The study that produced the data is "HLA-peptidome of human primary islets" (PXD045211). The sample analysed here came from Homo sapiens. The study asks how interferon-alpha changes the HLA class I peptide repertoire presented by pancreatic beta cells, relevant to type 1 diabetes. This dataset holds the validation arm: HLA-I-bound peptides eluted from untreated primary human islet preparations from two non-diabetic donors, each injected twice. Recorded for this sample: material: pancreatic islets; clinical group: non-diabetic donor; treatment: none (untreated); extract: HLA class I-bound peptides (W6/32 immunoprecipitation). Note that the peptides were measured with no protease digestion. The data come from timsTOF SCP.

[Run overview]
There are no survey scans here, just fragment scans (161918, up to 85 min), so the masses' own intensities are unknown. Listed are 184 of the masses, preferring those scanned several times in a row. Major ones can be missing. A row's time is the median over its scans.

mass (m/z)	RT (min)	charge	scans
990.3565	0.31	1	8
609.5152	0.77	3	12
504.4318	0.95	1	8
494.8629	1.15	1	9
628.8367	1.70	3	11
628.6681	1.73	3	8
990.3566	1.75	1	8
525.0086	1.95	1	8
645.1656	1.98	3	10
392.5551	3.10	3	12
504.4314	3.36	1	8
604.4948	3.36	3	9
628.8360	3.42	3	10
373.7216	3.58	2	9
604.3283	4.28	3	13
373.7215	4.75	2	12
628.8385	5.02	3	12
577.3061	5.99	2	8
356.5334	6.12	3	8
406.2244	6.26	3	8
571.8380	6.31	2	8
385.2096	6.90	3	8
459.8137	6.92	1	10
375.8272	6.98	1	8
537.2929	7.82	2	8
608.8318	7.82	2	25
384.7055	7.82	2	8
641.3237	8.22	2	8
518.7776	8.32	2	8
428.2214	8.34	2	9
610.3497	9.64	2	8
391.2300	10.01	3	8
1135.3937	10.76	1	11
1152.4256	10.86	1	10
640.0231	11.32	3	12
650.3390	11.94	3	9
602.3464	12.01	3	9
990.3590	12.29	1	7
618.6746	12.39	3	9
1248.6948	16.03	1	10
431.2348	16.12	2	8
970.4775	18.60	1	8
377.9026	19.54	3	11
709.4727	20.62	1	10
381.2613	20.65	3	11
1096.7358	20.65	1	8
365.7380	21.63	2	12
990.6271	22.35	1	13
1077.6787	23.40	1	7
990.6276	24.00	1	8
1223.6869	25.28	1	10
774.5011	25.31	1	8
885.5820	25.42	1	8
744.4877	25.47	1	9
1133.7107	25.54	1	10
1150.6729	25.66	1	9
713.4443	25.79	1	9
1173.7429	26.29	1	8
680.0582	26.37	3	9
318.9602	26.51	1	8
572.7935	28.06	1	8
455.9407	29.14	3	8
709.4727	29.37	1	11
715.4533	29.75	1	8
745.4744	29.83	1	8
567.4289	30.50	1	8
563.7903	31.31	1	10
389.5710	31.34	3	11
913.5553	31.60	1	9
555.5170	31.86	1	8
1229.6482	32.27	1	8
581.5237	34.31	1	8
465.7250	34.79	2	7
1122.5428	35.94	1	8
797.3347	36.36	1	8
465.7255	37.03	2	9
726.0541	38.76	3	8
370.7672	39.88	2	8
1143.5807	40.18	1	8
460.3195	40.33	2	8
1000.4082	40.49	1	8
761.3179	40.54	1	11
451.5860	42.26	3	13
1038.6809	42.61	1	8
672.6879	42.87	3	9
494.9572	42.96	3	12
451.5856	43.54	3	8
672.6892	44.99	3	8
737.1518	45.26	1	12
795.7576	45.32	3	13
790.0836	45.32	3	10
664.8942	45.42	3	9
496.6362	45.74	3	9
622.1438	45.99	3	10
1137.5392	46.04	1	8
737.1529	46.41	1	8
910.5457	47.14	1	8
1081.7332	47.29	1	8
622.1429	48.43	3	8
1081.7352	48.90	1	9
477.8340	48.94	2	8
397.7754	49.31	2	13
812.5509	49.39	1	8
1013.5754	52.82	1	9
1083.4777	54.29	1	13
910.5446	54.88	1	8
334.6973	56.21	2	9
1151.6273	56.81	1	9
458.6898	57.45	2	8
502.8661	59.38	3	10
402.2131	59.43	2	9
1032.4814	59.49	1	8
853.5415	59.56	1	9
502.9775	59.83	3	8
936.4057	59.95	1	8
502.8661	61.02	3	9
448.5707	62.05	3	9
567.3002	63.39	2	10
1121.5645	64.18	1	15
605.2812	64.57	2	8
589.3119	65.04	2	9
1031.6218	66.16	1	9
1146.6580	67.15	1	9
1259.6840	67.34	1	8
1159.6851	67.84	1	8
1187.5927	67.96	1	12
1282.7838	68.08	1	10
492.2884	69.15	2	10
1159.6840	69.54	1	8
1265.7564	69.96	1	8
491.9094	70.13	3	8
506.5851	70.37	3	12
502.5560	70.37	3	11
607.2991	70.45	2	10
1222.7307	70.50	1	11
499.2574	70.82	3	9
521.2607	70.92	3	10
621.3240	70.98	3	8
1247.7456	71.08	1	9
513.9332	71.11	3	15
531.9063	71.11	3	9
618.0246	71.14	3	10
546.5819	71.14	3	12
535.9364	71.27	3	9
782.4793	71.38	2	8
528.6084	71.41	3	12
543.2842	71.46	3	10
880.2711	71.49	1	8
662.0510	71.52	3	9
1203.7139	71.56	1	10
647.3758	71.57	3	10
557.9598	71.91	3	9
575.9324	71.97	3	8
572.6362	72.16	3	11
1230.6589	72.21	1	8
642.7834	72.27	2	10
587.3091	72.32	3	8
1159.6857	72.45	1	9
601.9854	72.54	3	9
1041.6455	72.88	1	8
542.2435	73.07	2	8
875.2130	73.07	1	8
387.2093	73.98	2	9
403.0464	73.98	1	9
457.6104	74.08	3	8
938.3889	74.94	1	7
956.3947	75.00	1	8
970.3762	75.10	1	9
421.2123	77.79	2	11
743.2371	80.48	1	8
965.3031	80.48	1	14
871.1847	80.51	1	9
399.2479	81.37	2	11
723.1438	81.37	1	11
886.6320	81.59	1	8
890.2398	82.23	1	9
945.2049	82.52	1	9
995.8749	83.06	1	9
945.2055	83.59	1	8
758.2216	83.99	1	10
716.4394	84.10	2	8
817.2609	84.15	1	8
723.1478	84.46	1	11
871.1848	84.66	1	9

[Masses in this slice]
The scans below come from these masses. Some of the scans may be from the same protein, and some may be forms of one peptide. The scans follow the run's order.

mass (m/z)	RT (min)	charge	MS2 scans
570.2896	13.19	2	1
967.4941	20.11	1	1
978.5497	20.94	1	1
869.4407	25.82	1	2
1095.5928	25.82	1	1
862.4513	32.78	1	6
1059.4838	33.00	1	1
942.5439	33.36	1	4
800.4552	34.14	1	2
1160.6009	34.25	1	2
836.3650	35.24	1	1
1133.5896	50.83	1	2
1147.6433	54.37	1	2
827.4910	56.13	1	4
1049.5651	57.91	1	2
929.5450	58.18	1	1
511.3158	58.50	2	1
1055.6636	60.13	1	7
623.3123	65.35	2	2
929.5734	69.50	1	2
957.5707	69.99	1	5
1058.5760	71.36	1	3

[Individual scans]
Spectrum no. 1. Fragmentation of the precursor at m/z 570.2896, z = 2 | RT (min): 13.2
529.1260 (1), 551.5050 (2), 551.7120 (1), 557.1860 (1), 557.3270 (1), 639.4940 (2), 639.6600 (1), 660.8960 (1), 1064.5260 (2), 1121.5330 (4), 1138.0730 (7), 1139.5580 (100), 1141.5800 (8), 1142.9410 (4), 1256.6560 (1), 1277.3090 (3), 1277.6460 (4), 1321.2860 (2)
Proposed peptide: unidentified

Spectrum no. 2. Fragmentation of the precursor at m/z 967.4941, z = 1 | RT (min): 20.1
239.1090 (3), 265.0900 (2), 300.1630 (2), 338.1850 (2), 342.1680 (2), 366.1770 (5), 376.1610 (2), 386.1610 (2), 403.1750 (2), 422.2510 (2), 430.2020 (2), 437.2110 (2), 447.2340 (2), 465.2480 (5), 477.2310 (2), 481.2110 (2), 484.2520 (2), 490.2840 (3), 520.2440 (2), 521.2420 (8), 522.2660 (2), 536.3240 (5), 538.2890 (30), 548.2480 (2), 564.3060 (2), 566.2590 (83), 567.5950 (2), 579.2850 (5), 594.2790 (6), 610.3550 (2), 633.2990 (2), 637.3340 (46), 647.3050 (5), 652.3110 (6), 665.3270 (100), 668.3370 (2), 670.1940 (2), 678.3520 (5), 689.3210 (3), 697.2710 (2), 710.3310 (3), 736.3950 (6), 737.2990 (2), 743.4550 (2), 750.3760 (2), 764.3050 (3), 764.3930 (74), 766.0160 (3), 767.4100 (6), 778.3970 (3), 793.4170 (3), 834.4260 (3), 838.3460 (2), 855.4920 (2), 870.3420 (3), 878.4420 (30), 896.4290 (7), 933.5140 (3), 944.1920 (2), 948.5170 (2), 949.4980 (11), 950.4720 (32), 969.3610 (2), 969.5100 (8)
Proposed peptide: AEVEHVVNA
How sure: 0.99
Source protein: L-xylulose reductase (DCXR, Q7Z4W1)
Fragment assignments:
- y_6, 668.34
- y_7, 767.41
- b_3, 300.16
- b_5, 566.26
- b_6, 665.33
- b_7, 764.39
- b_8, 878.44
- y_5-NH3, 522.27
- y_7-NH3, 750.38
- b_5-H2O, 548.25
- b_6-H2O, 647.31
- a_6, 637.33
- a_7, 736.40
- prec-NH3, 950.47
- int. VEH, 366.18
- int. VEHV, 465.25

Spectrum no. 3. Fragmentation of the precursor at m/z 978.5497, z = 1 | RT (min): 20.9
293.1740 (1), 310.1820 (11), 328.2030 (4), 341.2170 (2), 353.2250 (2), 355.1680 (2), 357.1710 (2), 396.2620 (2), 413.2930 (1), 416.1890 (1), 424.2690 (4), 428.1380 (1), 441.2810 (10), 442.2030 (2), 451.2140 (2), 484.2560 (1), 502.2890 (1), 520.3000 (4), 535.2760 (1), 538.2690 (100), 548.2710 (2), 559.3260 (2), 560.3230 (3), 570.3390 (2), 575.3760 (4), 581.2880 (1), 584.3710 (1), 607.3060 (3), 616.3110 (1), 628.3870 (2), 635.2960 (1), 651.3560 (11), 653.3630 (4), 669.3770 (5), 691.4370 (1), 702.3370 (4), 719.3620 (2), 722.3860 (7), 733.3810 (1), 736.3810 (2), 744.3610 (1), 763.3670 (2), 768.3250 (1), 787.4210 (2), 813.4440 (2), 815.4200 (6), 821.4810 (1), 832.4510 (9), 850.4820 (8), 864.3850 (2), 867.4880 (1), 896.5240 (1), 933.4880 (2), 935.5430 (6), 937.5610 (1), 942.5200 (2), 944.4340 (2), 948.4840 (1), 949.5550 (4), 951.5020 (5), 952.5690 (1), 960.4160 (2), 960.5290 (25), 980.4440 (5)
Proposed peptide: QKAIPMYK
How sure: 0.99
Source protein: V-type proton ATPase subunit E 1 (ATP6V1E1, P36543)
Fragment assignments:
- y_2, 310.18
- y_4, 538.27
- y_5, 651.36
- y_6, 722.39
- y_7, 850.48
- b_3, 328.20
- b_4, 441.28
- b_6, 669.38
- b_7, 832.45
- b_4-NH3, 424.27
- b_7-NH3, 815.42
- a_4, 413.29
- prec-H2O, 960.53

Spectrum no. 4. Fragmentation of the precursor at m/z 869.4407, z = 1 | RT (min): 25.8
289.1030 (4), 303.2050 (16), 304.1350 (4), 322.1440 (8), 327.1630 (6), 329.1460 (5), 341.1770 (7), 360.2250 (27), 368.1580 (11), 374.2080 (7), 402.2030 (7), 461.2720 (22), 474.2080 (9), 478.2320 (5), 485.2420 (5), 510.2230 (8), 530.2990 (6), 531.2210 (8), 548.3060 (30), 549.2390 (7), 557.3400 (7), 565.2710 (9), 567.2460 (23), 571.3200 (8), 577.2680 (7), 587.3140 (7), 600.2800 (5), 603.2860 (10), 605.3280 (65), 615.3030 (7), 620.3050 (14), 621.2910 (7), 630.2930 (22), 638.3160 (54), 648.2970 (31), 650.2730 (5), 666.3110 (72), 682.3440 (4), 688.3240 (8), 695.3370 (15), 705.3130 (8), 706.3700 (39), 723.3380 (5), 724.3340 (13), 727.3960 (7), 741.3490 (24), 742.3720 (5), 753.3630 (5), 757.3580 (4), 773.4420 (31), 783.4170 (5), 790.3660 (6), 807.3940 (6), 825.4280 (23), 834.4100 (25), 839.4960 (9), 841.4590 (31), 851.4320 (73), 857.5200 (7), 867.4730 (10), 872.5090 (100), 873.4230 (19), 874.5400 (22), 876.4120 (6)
Proposed peptide: YTGSTGVGK
How sure: 0.99
Source protein: Aldehyde dehydrogenase, dimeric NADP-preferring (ALDH3A1, P30838)
Fragment assignments:
- y_3, 303.21
- y_4, 360.23
- y_5, 461.27
- y_6, 548.31
- y_7, 605.33
- y_8, 706.37
- b_3, 322.14
- b_5, 510.22
- b_6, 567.25
- b_7, 666.31
- b_8, 723.34
- y_6-H2O, 530.30
- y_7-H2O, 587.31
- b_6-H2O, 549.24
- b_7-H2O, 648.30
- b_8-H2O, 705.31
- a_7, 638.32
- a_8, 695.34
- prec-H2O, 851.43

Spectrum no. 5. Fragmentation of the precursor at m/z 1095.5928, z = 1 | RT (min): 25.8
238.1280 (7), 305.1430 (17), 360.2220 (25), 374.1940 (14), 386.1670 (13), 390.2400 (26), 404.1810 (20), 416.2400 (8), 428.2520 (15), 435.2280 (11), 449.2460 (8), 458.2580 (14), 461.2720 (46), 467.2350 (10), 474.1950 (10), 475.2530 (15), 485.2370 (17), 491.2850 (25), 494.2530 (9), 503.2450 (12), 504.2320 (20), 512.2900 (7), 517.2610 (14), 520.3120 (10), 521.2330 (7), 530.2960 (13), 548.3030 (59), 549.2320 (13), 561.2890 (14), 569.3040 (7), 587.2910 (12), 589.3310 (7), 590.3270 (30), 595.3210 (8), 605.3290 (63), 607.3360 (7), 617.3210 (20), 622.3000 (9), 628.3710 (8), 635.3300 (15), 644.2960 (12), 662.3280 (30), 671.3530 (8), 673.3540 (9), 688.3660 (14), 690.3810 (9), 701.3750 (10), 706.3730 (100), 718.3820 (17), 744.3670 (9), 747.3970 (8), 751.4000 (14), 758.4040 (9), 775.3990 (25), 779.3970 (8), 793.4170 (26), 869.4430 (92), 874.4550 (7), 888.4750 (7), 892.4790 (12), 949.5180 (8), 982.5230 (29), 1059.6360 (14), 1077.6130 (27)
Relative to scan 4, this peptide measures about 226.15 Da heavier. Recurring here: scan 4's y_4, y_5, y_7 and y_8. Moved by the same mass: scan 4's b_3 to 548.30 (b_5 here), b_7 to 892.48 (b_9 here).
Proposed peptide: ILYTGSTGVGK
How sure: 0.90
Source protein: Aldehyde dehydrogenase, dimeric NADP-preferring (ALDH3A1, P30838)
Fragment assignments:
- y_4, 360.22
- y_5, 461.27
- y_7, 605.33
- y_8, 706.37
- y_9, 869.44
- y_10, 982.52
- b_3, 390.24
- b_4, 491.29
- b_5, 548.30
- b_6, 635.33
- b_8, 793.42
- b_9, 892.48
- b_10, 949.52
- y_8-H2O, 688.37
- b_5-H2O, 530.30
- b_6-H2O, 617.32
- b_7-H2O, 718.38
- b_8-H2O, 775.40
- b_9-H2O, 874.46
- a_5, 520.31
- prec-H2O, 1077.61
- int. LYTG, 435.23

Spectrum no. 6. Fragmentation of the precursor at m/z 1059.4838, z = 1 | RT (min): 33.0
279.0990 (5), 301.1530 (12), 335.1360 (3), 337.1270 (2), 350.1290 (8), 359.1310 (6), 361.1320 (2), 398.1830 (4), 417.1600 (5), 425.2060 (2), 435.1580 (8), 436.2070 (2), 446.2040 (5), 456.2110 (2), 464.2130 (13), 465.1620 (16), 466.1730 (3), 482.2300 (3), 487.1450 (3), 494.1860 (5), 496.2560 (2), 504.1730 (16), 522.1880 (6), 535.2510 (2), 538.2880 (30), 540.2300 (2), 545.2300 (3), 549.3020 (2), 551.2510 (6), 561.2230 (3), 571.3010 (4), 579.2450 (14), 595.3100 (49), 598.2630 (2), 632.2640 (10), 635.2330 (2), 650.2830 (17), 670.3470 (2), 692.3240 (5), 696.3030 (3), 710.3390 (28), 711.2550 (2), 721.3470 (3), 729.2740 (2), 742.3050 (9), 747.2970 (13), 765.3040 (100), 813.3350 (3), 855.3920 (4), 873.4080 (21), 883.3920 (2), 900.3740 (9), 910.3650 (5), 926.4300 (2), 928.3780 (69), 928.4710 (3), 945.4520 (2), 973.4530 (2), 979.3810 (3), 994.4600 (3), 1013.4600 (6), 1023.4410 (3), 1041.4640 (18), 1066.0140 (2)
Proposed peptide: DAYDGKDYI
How sure: 0.99
Source protein: HLA class I histocompatibility antigen, A alpha chain (HLA-A, P04439)
Fragment assignments:
- y_4, 538.29
- y_5, 595.31
- y_6, 710.34
- y_7, 873.41
- b_3, 350.13
- b_4, 465.16
- b_5, 522.19
- b_6, 650.28
- b_7, 765.30
- b_8, 928.38
- y_6-H2O, 692.32
- y_7-H2O, 855.39
- y_8-H2O, 926.43
- b_5-H2O, 504.17
- b_6-H2O, 632.26
- b_7-H2O, 747.30
- b_8-H2O, 910.37
- a_5, 494.19
- a_8, 900.37
- prec-H2O, 1041.46
- int. YD, 279.10
- int. DGK, 301.15
- int. YDGK, 464.21
- b_4 M+1, 466.17

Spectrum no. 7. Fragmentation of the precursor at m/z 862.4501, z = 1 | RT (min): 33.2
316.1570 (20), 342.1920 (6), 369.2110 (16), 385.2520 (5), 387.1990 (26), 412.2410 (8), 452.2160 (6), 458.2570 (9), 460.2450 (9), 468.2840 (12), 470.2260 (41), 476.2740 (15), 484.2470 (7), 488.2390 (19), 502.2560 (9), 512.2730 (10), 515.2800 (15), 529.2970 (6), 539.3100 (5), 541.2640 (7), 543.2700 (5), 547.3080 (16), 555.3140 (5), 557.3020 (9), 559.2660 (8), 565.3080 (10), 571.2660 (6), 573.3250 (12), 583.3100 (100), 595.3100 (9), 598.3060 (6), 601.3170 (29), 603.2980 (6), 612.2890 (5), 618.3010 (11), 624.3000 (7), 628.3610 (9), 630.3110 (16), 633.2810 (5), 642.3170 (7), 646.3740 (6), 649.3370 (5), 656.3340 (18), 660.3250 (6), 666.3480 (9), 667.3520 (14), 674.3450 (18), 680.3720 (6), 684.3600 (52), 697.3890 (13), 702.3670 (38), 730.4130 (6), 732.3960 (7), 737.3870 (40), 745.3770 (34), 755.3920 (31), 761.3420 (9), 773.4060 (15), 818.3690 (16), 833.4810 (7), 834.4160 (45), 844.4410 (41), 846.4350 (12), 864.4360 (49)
Proposed peptide: SEVATLTAA
How sure: 0.99
Source protein: ATP synthase F(1) complex subunit gamma, mitochondrial (ATP5F1C, P36542)
Fragment assignments:
- y_5, 476.27
- y_6, 547.31
- y_7, 646.37
- b_3, 316.16
- b_4, 387.20
- b_5, 488.24
- b_6, 601.32
- b_7, 702.37
- b_8, 773.41
- y_5-H2O, 458.26
- y_6-H2O, 529.30
- y_7-H2O, 628.36
- b_5-H2O, 470.23
- b_6-H2O, 583.31
- b_7-H2O, 684.36
- b_8-H2O, 755.39
- a_5, 460.25
- a_6, 573.33
- prec-H2O, 844.44
- int. VATL, 385.25

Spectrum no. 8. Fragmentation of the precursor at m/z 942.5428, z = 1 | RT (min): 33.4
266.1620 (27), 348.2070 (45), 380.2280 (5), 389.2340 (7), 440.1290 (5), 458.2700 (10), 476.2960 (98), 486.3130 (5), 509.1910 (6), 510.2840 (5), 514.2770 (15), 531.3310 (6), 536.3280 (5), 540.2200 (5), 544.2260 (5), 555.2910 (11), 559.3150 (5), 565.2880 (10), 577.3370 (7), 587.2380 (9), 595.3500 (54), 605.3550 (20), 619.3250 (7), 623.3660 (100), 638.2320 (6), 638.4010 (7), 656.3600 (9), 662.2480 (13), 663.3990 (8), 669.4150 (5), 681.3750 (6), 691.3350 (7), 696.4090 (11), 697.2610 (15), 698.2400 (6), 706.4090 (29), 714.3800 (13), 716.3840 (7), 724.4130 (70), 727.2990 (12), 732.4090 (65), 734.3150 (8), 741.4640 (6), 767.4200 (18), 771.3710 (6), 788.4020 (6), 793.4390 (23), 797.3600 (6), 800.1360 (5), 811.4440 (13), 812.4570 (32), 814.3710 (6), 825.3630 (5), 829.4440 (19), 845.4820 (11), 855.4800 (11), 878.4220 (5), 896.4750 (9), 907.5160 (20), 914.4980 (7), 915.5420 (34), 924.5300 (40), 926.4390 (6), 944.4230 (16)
Proposed peptide: PLHKFTSI
How sure: 0.99
Source protein: Cathepsin D (CTSD, P07339)
Fragment assignments:
- y_5, 595.35
- y_6, 732.41
- y_7, 845.48
- b_3, 348.21
- b_4, 476.30
- b_5, 623.37
- b_6, 724.41
- b_7, 811.44
- y_5-H2O, 577.34
- y_6-H2O, 714.38
- b_5-H2O, 605.36
- b_6-H2O, 706.41
- b_7-H2O, 793.44
- a_6, 696.41
- prec-H2O, 924.53
- int. HK, 266.16
- int. HKFT, 514.28

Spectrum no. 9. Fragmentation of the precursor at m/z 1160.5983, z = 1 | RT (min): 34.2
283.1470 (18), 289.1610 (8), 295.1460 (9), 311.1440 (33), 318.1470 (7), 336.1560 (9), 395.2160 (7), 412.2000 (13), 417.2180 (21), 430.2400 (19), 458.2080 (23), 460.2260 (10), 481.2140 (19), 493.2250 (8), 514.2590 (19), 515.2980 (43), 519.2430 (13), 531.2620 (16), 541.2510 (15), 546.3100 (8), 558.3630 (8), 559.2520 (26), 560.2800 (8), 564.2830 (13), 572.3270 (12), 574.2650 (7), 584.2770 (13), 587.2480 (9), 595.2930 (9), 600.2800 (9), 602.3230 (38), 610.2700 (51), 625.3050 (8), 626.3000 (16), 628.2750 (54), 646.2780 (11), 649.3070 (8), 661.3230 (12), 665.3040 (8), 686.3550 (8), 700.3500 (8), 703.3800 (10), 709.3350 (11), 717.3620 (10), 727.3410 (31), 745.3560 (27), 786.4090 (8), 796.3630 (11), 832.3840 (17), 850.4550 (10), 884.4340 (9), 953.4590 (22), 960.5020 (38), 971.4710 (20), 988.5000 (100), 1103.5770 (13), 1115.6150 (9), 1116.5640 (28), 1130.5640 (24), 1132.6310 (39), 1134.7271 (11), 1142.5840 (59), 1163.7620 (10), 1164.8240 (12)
Proposed peptide: YFFTSVSRPG
How sure: 0.90
Source protein: HLA class I histocompatibility antigen, A alpha chain (HLA-A, P04439)
Fragment assignments:
- y_5, 515.30
- y_6, 602.32
- y_7, 703.38
- y_8, 850.46
- b_2, 311.14
- b_3, 458.21
- b_4, 559.25
- b_5, 646.28
- b_6, 745.36
- b_7, 832.38
- b_8, 988.50
- y_7-NH3, 686.36
- b_5-H2O, 628.28
- b_6-H2O, 727.34
- b_8-NH3, 971.47
- a_2, 283.15
- a_4, 531.26
- a_6, 717.36
- a_8, 960.50
- prec-H2O, 1142.58
- int. FF, 295.15
- int. FTS-H2O, 318.15
- int. FTS, 336.16
- int. SVSR, 430.24

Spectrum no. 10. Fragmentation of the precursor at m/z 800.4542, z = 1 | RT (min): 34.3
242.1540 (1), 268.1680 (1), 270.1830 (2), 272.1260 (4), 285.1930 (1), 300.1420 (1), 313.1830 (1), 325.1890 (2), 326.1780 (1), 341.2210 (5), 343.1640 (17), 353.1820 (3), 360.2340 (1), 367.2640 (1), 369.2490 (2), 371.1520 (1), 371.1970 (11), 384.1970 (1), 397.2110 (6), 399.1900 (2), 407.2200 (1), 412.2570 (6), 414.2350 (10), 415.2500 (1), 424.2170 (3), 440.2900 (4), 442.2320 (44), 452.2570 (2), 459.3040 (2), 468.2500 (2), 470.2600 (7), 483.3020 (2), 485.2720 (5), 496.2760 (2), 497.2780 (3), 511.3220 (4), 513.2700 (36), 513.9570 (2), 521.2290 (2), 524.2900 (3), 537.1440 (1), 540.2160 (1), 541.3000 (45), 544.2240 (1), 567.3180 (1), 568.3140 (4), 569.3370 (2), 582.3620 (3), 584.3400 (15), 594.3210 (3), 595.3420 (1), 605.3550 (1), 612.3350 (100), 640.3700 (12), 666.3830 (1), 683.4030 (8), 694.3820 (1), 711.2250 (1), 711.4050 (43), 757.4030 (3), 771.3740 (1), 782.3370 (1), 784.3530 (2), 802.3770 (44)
Proposed peptide: AEAAVVAVA
How sure: 0.80
Not ruled out: LQEAAVVA 0.10
More than one sequence is compatible with the scan.
Source protein: Selenoprotein H (SELENOH, Q8IZQ5), if the peptide is right
Fragment assignments, assuming the first:
- b_3, 272.13
- b_4, 343.16
- b_5, 442.23
- b_6, 541.30
- b_7, 612.34
- b_8, 711.41
- y_3-H2O, 242.15
- y_4-H2O, 341.22
- b_5-H2O, 424.22
- b_7-H2O, 594.32
- a_5, 414.24
- a_7, 584.34
- a_8, 683.40
- int. AVV, 270.18
- int. VVAV, 369.25
- int. EAAV, 371.20

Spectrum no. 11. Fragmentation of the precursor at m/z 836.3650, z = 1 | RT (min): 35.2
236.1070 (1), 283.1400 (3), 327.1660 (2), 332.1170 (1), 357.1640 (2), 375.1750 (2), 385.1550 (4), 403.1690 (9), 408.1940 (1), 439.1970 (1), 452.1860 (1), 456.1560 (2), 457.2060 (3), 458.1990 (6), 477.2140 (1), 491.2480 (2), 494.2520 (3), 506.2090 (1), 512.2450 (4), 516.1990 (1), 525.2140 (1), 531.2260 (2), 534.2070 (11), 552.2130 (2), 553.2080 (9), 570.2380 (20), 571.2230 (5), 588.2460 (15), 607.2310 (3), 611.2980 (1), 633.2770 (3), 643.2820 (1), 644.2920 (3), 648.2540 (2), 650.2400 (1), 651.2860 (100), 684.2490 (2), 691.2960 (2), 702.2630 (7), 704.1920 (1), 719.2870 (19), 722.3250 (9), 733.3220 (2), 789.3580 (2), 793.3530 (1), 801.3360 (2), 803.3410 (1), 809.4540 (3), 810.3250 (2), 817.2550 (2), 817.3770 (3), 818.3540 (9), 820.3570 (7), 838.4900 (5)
Proposed peptide: NAPSSMMV
How sure: 0.95
Source protein: Mothers against decapentaplegic homolog 4 (SMAD4, Q13485)
Fragment assignments:
- y_6, 651.29
- y_7, 722.33
- b_3, 283.14
- b_5, 457.21
- b_6, 588.25
- b_7, 719.29
- y_6-H2O, 633.28
- b_5-H2O, 439.20
- b_6-H2O, 570.24
- b_6-NH3, 571.22
- b_7-NH3, 702.26
- a_7, 691.30
- prec-H2O, 818.35
- int. PSSM, 403.17
- int. PSSMM, 534.21

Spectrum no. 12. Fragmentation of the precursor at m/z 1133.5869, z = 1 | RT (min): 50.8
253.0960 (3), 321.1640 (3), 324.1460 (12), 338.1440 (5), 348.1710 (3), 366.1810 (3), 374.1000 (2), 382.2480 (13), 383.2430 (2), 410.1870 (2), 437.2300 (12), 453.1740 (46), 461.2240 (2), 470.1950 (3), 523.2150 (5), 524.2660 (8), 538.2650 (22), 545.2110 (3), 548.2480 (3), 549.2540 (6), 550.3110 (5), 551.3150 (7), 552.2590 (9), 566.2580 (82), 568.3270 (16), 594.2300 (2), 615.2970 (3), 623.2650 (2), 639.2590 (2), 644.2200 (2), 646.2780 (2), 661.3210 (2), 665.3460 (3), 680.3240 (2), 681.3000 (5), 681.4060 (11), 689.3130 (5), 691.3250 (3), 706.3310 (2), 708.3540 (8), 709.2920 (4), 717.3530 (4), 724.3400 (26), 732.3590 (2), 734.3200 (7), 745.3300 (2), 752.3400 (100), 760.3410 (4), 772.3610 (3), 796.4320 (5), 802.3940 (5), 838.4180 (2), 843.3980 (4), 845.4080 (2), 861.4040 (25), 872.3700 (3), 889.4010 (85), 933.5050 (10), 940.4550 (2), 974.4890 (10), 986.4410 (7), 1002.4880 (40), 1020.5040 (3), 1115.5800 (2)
Proposed peptide: AEHDLWHII
How sure: 0.99
Source protein: Cyclin-dependent kinase 8 (CDK8, P49336) (or a close relative)
Fragment assignments:
- y_3, 382.25
- y_4, 568.33
- y_5, 681.41
- y_6, 796.43
- y_7, 933.51
- b_3, 338.14
- b_4, 453.17
- b_5, 566.26
- b_6, 752.34
- b_7, 889.40
- b_8, 1002.49
- y_4-H2O, 550.31
- b_5-H2O, 548.25
- b_6-H2O, 734.32
- a_5, 538.27
- a_6, 724.34
- a_7, 861.40
- a_8, 974.49
- prec-H2O, 1115.58
- int. HD, 253.10
- int. WH, 324.15
- int. HDL, 366.18
- int. LWH, 437.23
- int. HDLW, 552.26

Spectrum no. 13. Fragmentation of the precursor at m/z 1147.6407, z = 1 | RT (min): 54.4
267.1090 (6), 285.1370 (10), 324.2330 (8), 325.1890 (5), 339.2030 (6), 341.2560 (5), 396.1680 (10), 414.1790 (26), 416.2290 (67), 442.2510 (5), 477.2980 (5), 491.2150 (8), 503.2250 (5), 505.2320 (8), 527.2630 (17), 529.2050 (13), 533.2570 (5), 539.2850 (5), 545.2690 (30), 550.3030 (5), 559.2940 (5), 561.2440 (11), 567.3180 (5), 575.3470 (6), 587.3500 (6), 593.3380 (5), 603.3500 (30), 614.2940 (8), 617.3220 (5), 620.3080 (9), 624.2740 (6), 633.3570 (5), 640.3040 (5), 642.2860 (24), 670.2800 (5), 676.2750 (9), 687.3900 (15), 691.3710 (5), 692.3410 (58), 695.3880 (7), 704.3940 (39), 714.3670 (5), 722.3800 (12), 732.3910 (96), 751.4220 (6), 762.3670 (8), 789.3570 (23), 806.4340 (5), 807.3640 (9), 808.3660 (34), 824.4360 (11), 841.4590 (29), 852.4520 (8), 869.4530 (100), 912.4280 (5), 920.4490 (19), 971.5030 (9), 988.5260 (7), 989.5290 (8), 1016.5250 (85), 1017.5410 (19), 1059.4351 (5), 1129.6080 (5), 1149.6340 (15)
Proposed peptide: KVLDFEHFL
How sure: 0.90
Source protein: Myosin light polypeptide 6 (MYL6, P60660)
Fragment assignments:
- y_3, 416.23
- y_4, 545.27
- y_5, 692.34
- y_6, 807.36
- y_7, 920.45
- b_3, 341.26
- b_5, 603.35
- b_6, 732.39
- b_7, 869.45
- b_8, 1016.53
- y_4-H2O, 527.26
- y_6-H2O, 789.36
- a_5, 575.35
- a_6, 704.39
- a_7, 841.46
- a_8, 988.53
- prec-H2O, 1129.61
- int. EH, 267.11
- int. HF, 285.14
- int. FEH-H2O, 396.17
- int. FEH, 414.18
- int. LDFE, 505.23
- int. DFEH, 529.21
- int. FEHF, 561.24
- a_8 M+1, 989.53
- b_8 M+1, 1017.54

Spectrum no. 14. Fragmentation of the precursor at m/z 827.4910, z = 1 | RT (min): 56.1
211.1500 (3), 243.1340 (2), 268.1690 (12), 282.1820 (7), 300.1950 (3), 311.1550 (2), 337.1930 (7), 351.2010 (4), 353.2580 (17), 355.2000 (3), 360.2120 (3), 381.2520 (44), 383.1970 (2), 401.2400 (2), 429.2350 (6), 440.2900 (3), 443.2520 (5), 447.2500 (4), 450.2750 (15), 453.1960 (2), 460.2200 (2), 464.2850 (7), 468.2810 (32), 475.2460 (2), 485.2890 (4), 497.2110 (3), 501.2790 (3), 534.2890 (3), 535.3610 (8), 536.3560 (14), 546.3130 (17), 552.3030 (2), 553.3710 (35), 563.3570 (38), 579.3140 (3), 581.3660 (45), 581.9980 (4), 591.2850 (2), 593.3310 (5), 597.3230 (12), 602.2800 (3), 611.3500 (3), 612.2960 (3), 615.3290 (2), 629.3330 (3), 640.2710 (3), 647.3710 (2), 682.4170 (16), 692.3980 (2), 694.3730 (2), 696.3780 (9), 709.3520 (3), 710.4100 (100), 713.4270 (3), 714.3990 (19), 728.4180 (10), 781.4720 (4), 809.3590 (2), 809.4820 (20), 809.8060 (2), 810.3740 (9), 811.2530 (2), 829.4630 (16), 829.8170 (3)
Proposed peptide: LPAVSLEV
How sure: 0.99
Source protein: Bromodomain adjacent to zinc finger domain protein 2A (BAZ2A, Q9UIF9)
Fragment assignments:
- y_3, 360.21
- y_4, 447.25
- y_5, 546.31
- y_7, 714.40
- b_2, 211.15
- b_3, 282.18
- b_4, 381.25
- b_5, 468.28
- b_6, 581.37
- b_7, 710.41
- y_4-H2O, 429.24
- b_5-H2O, 450.28
- b_6-H2O, 563.36
- b_7-H2O, 692.40
- a_4, 353.26
- a_5, 440.29
- a_6, 553.37
- a_7, 682.42
- prec-H2O, 809.48
- int. LE, 243.13
- int. PAV, 268.17
- int. VSL, 300.20
- int. PAVS, 355.20
- int. PAVSLE, 597.32

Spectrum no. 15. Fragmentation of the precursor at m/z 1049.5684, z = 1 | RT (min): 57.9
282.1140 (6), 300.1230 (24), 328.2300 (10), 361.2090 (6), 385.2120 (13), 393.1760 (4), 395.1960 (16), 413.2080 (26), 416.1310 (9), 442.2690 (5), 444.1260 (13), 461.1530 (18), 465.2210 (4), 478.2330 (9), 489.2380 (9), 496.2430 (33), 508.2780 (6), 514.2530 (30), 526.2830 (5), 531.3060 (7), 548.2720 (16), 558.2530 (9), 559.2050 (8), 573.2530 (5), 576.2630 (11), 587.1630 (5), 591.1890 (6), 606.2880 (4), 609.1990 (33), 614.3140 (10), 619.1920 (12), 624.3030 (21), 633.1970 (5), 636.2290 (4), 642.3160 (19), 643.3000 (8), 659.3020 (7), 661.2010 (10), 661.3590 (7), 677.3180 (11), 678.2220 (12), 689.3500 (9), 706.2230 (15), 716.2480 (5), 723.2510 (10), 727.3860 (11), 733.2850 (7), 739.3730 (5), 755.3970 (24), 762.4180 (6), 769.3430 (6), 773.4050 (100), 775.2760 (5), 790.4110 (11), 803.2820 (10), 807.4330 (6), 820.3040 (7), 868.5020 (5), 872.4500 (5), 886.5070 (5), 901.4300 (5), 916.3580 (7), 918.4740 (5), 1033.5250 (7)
Proposed peptide: YLPDSLTQL
How sure: 0.99
Source protein: Leucine-rich repeat-containing protein 1 (LRRC1, Q9BTT6)
Fragment assignments:
- y_3, 361.21
- y_7, 773.41
- y_8, 886.51
- b_4, 489.24
- b_5, 576.26
- b_6, 689.35
- b_7, 790.41
- b_8, 918.47
- y_6-NH3, 659.30
- y_7-H2O, 755.40
- y_8-H2O, 868.50
- b_5-H2O, 558.25
- b_8-NH3, 901.43
- a_5, 548.27
- a_6, 661.36
- a_7, 762.42
- int. PDS-H2O, 282.11
- int. PDS, 300.12
- int. LPDS, 413.21
- int. PDSLT, 514.25
- int. PDSLTQ, 642.32

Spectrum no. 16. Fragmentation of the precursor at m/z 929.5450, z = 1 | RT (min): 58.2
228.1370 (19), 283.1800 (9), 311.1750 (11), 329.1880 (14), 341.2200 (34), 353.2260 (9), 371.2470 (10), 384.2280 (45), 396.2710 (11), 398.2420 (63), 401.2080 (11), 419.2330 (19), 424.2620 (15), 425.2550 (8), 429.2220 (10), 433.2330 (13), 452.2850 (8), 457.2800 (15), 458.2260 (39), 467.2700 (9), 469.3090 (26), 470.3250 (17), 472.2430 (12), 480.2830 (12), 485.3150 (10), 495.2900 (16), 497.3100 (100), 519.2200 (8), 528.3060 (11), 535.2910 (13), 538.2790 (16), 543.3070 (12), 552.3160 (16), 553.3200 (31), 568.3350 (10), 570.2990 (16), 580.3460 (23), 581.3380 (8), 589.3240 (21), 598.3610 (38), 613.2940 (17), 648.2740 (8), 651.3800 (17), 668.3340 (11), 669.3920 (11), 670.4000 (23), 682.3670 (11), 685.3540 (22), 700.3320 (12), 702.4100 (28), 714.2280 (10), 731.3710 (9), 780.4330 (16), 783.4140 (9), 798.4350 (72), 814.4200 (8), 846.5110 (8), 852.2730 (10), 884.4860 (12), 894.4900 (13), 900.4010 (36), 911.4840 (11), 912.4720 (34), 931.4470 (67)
Proposed peptide: NLIGVTAEL
How sure: 0.99
Source protein: LisH domain-containing protein ARMC9 (ARMC9, Q7Z3E5)
Fragment assignments:
- y_4, 433.23
- y_6, 589.32
- y_7, 702.41
- b_2, 228.14
- b_3, 341.22
- b_4, 398.24
- b_5, 497.31
- b_6, 598.36
- b_7, 669.39
- b_8, 798.44
- b_5-NH3, 480.28
- b_6-H2O, 580.35
- b_6-NH3, 581.34
- b_7-H2O, 651.38
- b_8-H2O, 780.43
- a_5, 469.31
- int. GVTA, 329.19
- int. VTAE, 401.21

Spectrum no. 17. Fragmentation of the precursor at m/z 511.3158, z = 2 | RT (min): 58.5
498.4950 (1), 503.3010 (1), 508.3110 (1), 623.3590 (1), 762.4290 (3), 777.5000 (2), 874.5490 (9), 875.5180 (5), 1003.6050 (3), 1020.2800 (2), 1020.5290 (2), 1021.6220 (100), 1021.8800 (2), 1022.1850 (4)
Proposed peptide: FPLRFTLK
How sure: 0.90
Source protein: TELO2-interacting protein 1 homolog (TTI1, O43156)
Fragment assignments:
- y_4, 508.31
- y_6, 777.50
- y_7, 874.55
- b_6, 762.43
- b_7, 875.52
- prec, 1021.62

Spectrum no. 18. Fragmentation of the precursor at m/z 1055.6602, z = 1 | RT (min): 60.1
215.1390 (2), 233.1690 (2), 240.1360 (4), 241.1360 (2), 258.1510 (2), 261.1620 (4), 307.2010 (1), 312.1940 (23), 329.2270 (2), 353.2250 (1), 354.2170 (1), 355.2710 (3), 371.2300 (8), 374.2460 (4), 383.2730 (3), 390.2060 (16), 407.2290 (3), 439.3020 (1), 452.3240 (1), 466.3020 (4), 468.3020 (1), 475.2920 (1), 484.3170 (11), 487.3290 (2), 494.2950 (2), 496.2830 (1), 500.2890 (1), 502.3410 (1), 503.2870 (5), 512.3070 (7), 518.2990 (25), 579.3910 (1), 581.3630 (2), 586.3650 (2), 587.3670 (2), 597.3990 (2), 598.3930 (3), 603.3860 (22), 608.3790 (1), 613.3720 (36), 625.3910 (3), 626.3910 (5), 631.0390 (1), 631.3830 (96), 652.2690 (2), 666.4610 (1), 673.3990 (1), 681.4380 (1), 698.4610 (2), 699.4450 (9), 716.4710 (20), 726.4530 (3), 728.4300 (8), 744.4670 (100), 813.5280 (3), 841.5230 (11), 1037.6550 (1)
Proposed peptide: FLEKLLPPV
How sure: 0.99
Source protein: Acyl-protein thioesterase 2 (LYPLA2, O95372)
Fragment assignments:
- y_2, 215.14
- y_3, 312.19
- y_6, 666.46
- b_2, 261.16
- b_3, 390.21
- b_4, 518.30
- b_5, 631.38
- b_6, 744.47
- b_7, 841.52
- b_4-H2O, 500.29
- b_5-H2O, 613.37
- b_6-H2O, 726.45
- a_2, 233.17
- a_5, 603.39
- a_6, 716.47
- a_7, 813.53
- prec-H2O, 1037.66
- int. EK-H2O, 240.14
- int. EK, 258.15
- int. LEK-H2O, 353.23
- int. KLL, 355.27
- int. LEK, 371.23
- int. KLLP, 452.32
- int. LEKL, 484.32

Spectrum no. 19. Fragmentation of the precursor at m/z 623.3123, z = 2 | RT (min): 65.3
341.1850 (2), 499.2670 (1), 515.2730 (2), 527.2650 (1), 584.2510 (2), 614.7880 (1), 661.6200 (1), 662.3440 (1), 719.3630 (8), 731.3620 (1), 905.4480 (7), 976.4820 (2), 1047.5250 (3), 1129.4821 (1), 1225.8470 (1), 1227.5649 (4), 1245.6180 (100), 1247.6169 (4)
Proposed peptide: PTAAWGFWPRG
How sure: 0.99
Source protein: Transmembrane protein 19 (TMEM19, Q96HH6)
Fragment assignments:
- y_4, 515.27
- y_5, 662.34
- y_6, 719.36
- y_7, 905.45
- y_8, 976.48
- y_9, 1047.53
- b_4, 341.19
- b_5, 527.27
- b_7, 731.36
- a_5, 499.27
- prec, 1245.62

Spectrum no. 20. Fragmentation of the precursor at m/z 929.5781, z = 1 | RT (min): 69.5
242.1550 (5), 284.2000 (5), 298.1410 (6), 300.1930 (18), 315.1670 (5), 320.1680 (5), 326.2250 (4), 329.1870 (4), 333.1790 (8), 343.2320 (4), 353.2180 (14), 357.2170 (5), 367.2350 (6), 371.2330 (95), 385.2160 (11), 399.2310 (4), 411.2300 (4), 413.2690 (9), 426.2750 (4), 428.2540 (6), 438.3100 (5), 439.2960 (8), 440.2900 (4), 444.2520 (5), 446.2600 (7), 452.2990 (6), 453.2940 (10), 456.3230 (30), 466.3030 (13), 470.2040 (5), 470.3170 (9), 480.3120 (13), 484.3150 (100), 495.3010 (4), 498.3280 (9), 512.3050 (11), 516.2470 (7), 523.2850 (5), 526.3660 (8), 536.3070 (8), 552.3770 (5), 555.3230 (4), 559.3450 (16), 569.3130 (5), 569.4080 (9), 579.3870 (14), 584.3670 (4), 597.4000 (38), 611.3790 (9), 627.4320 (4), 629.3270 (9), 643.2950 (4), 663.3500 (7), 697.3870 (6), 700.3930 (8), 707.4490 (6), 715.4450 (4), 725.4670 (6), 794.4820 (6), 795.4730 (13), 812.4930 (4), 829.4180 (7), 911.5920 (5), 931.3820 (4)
Proposed peptide: SLVAILQSV
How sure: 0.99
Source protein: Interferon alpha-inducible protein 27-like protein 1 (IFI27L1, Q96BM0)
Fragment assignments:
- y_3, 333.18
- y_4, 446.26
- y_5, 559.35
- b_3, 300.19
- b_4, 371.23
- b_5, 484.32
- b_6, 597.40
- b_7, 725.47
- b_8, 812.49
- y_3-H2O, 315.17
- y_4-H2O, 428.25
- b_4-H2O, 353.22
- b_5-H2O, 466.30
- b_6-H2O, 579.39
- b_7-H2O, 707.45
- b_8-H2O, 794.48
- b_8-NH3, 795.47
- a_4, 343.23
- a_5, 456.32
- a_6, 569.41
- int. LQ, 242.16
- int. LVA, 284.20
- int. LQS, 329.19
- int. AILQ, 426.28

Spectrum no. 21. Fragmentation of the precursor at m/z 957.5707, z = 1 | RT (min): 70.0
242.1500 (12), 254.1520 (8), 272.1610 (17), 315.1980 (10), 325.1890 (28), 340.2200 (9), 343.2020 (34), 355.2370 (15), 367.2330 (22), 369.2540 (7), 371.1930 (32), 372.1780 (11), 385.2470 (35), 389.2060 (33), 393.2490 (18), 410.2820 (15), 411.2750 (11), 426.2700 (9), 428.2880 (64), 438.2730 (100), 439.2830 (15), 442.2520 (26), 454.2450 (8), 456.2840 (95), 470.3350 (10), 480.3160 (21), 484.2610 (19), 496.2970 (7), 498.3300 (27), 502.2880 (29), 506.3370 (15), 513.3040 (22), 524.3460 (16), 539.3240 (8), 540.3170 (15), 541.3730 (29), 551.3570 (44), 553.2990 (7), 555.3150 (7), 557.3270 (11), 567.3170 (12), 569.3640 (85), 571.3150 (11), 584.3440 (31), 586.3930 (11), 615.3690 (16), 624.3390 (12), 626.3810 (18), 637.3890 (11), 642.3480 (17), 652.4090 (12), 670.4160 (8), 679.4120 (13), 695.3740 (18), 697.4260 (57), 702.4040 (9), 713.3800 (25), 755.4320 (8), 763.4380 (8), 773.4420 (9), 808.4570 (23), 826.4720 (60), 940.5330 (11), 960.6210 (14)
Proposed peptide: ALASLLQEL
How sure: 0.99
Source protein: Neurosecretory protein VGF (VGF, O15240)
Fragment assignments:
- y_3, 389.21
- y_4, 502.29
- y_5, 615.37
- y_6, 702.40
- y_7, 773.44
- b_4, 343.20
- b_5, 456.28
- b_6, 569.36
- b_7, 697.43
- b_8, 826.47
- y_3-H2O, 371.19
- y_7-H2O, 755.43
- b_4-H2O, 325.19
- b_5-H2O, 438.27
- b_6-H2O, 551.36
- b_7-H2O, 679.41
- b_8-H2O, 808.46
- a_4, 315.20
- a_5, 428.29
- a_6, 541.37
- prec-NH3, 940.53
- int. LQ, 242.15
- int. LAS-H2O, 254.15
- int. LAS, 272.16
- int. LLQ, 355.24
- int. LASL, 385.25
- b_5-H2O M+1, 439.28

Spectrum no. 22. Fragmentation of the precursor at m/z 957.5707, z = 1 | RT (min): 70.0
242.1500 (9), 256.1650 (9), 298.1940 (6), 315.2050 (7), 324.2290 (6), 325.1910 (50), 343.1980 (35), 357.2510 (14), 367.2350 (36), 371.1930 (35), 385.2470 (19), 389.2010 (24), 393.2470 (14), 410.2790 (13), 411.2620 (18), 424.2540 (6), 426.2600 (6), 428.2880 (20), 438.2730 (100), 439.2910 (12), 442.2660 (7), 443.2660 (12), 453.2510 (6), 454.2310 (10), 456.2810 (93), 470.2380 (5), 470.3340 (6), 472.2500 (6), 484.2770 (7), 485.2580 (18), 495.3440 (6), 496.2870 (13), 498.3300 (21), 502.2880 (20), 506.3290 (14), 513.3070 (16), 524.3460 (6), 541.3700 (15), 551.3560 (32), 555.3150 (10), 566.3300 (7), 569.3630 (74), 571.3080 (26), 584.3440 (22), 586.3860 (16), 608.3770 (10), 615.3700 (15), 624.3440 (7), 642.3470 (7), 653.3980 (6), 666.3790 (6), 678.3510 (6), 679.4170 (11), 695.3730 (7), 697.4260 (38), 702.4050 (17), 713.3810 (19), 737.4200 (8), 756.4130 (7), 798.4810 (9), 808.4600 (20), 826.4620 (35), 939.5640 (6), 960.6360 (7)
The same precursor as scan 21 and at about the same time. Shared peaks include scan 21's b_5, b_6, b_7, b_8, y_3, y_4, y_5 and y_6.
Proposed peptide: ALASLLQEL
How sure: 0.99
Source protein: Neurosecretory protein VGF (VGF, O15240)
Fragment assignments:
- y_3, 389.20
- y_4, 502.29
- y_5, 615.37
- y_6, 702.41
- b_3, 256.17
- b_4, 343.20
- b_5, 456.28
- b_6, 569.36
- b_7, 697.43
- b_8, 826.46
- y_3-H2O, 371.19
- y_4-H2O, 484.28
- y_4-NH3, 485.26
- y_7-NH3, 756.41
- b_4-H2O, 325.19
- b_5-H2O, 438.27
- b_6-H2O, 551.36
- b_7-H2O, 679.42
- b_8-H2O, 808.46
- a_4, 315.21
- a_5, 428.29
- a_6, 541.37
- a_8, 798.48
- prec-H2O, 939.56
- int. LQ, 242.15
- int. LASL, 385.25
- int. SLLQ, 442.27

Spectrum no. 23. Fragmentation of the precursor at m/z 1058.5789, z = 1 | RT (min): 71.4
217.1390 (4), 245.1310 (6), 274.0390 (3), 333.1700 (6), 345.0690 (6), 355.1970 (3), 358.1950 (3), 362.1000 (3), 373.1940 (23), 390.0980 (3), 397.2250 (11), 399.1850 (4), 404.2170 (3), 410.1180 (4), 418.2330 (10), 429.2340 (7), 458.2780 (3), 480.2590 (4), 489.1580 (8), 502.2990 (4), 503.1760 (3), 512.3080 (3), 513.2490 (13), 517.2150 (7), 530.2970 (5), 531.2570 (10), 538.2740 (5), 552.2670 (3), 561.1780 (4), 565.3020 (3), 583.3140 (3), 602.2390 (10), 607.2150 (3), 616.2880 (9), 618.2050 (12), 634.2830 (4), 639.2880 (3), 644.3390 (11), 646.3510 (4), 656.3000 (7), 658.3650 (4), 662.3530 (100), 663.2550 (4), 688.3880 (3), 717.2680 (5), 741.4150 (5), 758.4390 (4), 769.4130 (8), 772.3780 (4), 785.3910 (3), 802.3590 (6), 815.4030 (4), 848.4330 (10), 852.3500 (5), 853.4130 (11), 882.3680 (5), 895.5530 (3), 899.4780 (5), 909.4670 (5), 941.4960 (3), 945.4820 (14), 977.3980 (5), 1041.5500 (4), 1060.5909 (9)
Proposed peptide: LPWPFQGTI
How sure: 0.99
Source protein: TNF receptor-associated factor 6 (TRAF6, Q9Y4K3)
Fragment assignments:
- y_4, 418.23
- y_5, 565.30
- y_6, 662.35
- y_7, 848.43
- y_8, 945.48
- b_3, 397.23
- b_6, 769.41
- y_6-H2O, 644.34
- b_8-H2O, 909.47
- a_6, 741.42
- prec-NH3, 1041.55
- int. PFQ, 373.19
- int. PFQGT, 531.26

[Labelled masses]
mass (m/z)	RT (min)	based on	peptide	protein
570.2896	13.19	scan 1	no label	-
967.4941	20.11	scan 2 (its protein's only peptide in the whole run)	AEVEHVVNA	DCXR (rests on one peptide)
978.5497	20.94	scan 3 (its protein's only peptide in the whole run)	QKAIPMYK	ATP6V1E1 (rests on one peptide)
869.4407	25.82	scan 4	YTGSTGVGK	ALDH3A1
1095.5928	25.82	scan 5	ILYTGSTGVGK	ALDH3A1
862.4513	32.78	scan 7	SEVATLTAA	ATP5F1C
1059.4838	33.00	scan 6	DAYDGKDYI	HLA-A
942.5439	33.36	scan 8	PLHKFTSI	CTSD
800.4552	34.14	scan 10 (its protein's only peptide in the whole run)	AEAAVVAVA (uncertain)	SELENOH, if the peptide is right (rests on one peptide)
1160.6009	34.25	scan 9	YFFTSVSRPG	HLA-A
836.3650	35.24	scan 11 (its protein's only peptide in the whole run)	NAPSSMMV	SMAD4 (rests on one peptide)
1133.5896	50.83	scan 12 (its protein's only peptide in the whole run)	AEHDLWHII	CDK8 (or a close relative) (rests on one peptide)
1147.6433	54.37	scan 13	KVLDFEHFL	MYL6
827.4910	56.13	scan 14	LPAVSLEV	BAZ2A
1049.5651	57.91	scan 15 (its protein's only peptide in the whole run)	YLPDSLTQL	LRRC1 (rests on one peptide)
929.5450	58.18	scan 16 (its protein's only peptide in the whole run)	NLIGVTAEL	ARMC9 (rests on one peptide)
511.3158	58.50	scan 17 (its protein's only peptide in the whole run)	FPLRFTLK	TTI1 (rests on one peptide)
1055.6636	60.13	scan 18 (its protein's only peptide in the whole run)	FLEKLLPPV	LYPLA2 (rests on one peptide)
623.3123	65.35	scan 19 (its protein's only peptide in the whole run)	PTAAWGFWPRG	TMEM19 (rests on one peptide)
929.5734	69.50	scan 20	SLVAILQSV	IFI27L1
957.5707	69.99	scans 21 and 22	ALASLLQEL	VGF
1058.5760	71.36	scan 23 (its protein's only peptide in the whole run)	LPWPFQGTI	TRAF6 (rests on one peptide)

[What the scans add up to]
- Scans 4 and 5: 2 peptides of Aldehyde dehydrogenase, dimeric NADP-preferring (ALDH3A1, P30838). These scans cover residues 184-194 of its 453 residues.
- Scans 6 and 9: 2 peptides of HLA class I histocompatibility antigen, A alpha chain (HLA-A, P04439). These scans cover residues 31-40 and 140-148 of its 365 residues.